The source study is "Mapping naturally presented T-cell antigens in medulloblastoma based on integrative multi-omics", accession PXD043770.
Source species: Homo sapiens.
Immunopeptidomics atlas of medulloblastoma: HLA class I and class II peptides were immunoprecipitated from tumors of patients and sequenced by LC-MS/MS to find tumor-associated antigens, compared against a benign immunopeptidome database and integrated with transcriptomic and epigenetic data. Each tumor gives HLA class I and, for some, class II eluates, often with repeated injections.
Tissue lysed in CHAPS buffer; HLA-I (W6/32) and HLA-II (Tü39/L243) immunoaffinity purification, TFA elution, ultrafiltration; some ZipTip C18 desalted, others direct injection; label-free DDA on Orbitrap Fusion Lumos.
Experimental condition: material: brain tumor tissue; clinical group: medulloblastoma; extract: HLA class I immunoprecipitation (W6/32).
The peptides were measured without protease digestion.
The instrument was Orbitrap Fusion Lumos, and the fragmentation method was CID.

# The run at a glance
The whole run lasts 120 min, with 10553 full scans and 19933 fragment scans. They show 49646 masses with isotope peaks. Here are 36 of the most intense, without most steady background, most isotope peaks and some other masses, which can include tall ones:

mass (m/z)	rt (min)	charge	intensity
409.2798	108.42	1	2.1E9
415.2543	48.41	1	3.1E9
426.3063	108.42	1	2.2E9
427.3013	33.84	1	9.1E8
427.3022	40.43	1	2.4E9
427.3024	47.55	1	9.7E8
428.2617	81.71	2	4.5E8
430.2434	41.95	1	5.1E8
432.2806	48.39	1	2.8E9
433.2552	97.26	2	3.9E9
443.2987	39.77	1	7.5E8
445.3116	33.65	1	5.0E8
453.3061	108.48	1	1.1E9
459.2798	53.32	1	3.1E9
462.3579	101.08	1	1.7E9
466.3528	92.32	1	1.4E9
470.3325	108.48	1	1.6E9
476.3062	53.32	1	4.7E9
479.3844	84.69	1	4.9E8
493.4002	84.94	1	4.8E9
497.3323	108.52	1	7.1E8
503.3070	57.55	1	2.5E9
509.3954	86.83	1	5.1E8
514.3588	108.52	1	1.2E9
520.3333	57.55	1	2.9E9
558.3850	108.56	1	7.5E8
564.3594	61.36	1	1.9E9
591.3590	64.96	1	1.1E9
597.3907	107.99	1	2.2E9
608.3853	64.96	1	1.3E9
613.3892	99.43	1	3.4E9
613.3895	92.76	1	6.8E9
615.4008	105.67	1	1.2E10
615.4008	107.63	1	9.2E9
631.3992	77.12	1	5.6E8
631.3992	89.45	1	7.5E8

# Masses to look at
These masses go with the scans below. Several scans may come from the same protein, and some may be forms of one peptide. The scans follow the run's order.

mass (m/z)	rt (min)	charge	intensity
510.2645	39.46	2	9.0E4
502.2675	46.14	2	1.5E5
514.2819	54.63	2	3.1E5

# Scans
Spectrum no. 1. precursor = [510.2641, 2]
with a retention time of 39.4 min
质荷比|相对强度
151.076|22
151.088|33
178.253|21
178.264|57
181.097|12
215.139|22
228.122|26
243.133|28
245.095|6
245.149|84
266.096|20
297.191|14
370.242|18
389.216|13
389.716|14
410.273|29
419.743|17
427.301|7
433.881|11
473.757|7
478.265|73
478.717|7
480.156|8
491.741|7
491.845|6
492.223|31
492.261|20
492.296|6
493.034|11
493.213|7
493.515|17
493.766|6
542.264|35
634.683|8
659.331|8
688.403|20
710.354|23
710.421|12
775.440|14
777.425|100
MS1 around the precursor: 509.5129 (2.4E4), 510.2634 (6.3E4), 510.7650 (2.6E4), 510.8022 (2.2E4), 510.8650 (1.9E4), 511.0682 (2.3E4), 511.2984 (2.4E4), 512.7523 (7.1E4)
Identified fragments:
478.27	y(4)+
688.40	y(6)+ +PI
775.44	y(7)+ +S
245.10	b(2)+ +M(+15.99)P
542.26	b(5)+ +SPI
710.35	b(7)+ +PA
181.10	b(2)-CH4SO+
Best hit: M(+15.99)PSPIPAKY
Match probability: 99%
Protein: EF-hand domain-containing family member C2 (EFHC2, Q5JST6)

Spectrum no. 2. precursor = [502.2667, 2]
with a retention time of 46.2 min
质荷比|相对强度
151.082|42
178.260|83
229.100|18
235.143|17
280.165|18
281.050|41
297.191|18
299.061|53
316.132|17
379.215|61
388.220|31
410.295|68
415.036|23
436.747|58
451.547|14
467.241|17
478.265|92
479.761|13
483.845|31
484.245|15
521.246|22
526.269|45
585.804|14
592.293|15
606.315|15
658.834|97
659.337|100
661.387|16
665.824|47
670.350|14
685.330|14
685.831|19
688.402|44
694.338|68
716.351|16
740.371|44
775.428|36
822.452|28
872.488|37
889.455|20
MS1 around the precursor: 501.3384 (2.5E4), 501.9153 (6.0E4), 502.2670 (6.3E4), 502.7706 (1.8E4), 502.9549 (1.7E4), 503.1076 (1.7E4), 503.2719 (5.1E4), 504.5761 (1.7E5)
Relative to scan 1, this peptide measures about 15.99 Da lighter. Shared peaks include that scan's y(4)+, y(6)+ and y(7)+. Moved by the same mass: that scan's b(2)+ to 229.10, b(5)+ to 526.27.
Identified fragments:
478.27	y(4)+
688.40	y(6)+ +PI
775.43	y(7)+ +S
388.22	y(7)++
872.49	y(8)+ +P
436.75	y(8)++
229.10	b(2)+ +MP
316.13	b(3)+ +S
526.27	b(5)+ +PI
822.45	b(8)+ +PAK
379.22	y(7)-H2O++
297.19	internal PAK
Best hit: MPSPIPAKY
Match probability: 99%
Protein: EF-hand domain-containing family member C2 (EFHC2, Q5JST6)

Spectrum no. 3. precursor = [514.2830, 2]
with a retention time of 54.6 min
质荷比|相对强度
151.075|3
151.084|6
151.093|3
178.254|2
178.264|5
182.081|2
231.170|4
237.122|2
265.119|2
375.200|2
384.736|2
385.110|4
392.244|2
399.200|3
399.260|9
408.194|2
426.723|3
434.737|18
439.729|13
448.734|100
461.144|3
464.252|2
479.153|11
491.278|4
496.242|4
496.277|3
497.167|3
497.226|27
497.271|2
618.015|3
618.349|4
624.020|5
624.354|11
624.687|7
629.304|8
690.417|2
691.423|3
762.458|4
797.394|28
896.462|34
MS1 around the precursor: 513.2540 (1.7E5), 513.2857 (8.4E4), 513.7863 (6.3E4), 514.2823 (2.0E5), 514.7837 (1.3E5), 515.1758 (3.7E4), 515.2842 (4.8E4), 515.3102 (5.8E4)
Identified fragments:
231.17	y(2)+ +LV
399.26	y(4)+ +AP
629.30	b(5)+
797.39	b(7)+ +AP
399.20	b(7)++
Best hit: (+42.01)-M(+15.99)PRVSAPLV
Match probability: 40%
Alternatives: SGVHTFPAVL, 30%
Protein: Glutamate receptor ionotropic, kainate 4 (GRIK4, Q16099), if the peptide is right

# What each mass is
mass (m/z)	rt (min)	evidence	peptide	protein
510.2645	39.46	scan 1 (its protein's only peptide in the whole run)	M(+15.99)PSPIPAKY	EFHC2 (rests on one peptide)
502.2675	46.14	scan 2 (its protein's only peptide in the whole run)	MPSPIPAKY	EFHC2 (rests on one peptide)
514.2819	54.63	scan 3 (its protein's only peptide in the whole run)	(+42.01)-M(+15.99)PRVSAPLV (only a guess)	GRIK4, if the peptide is right (rests on one peptide)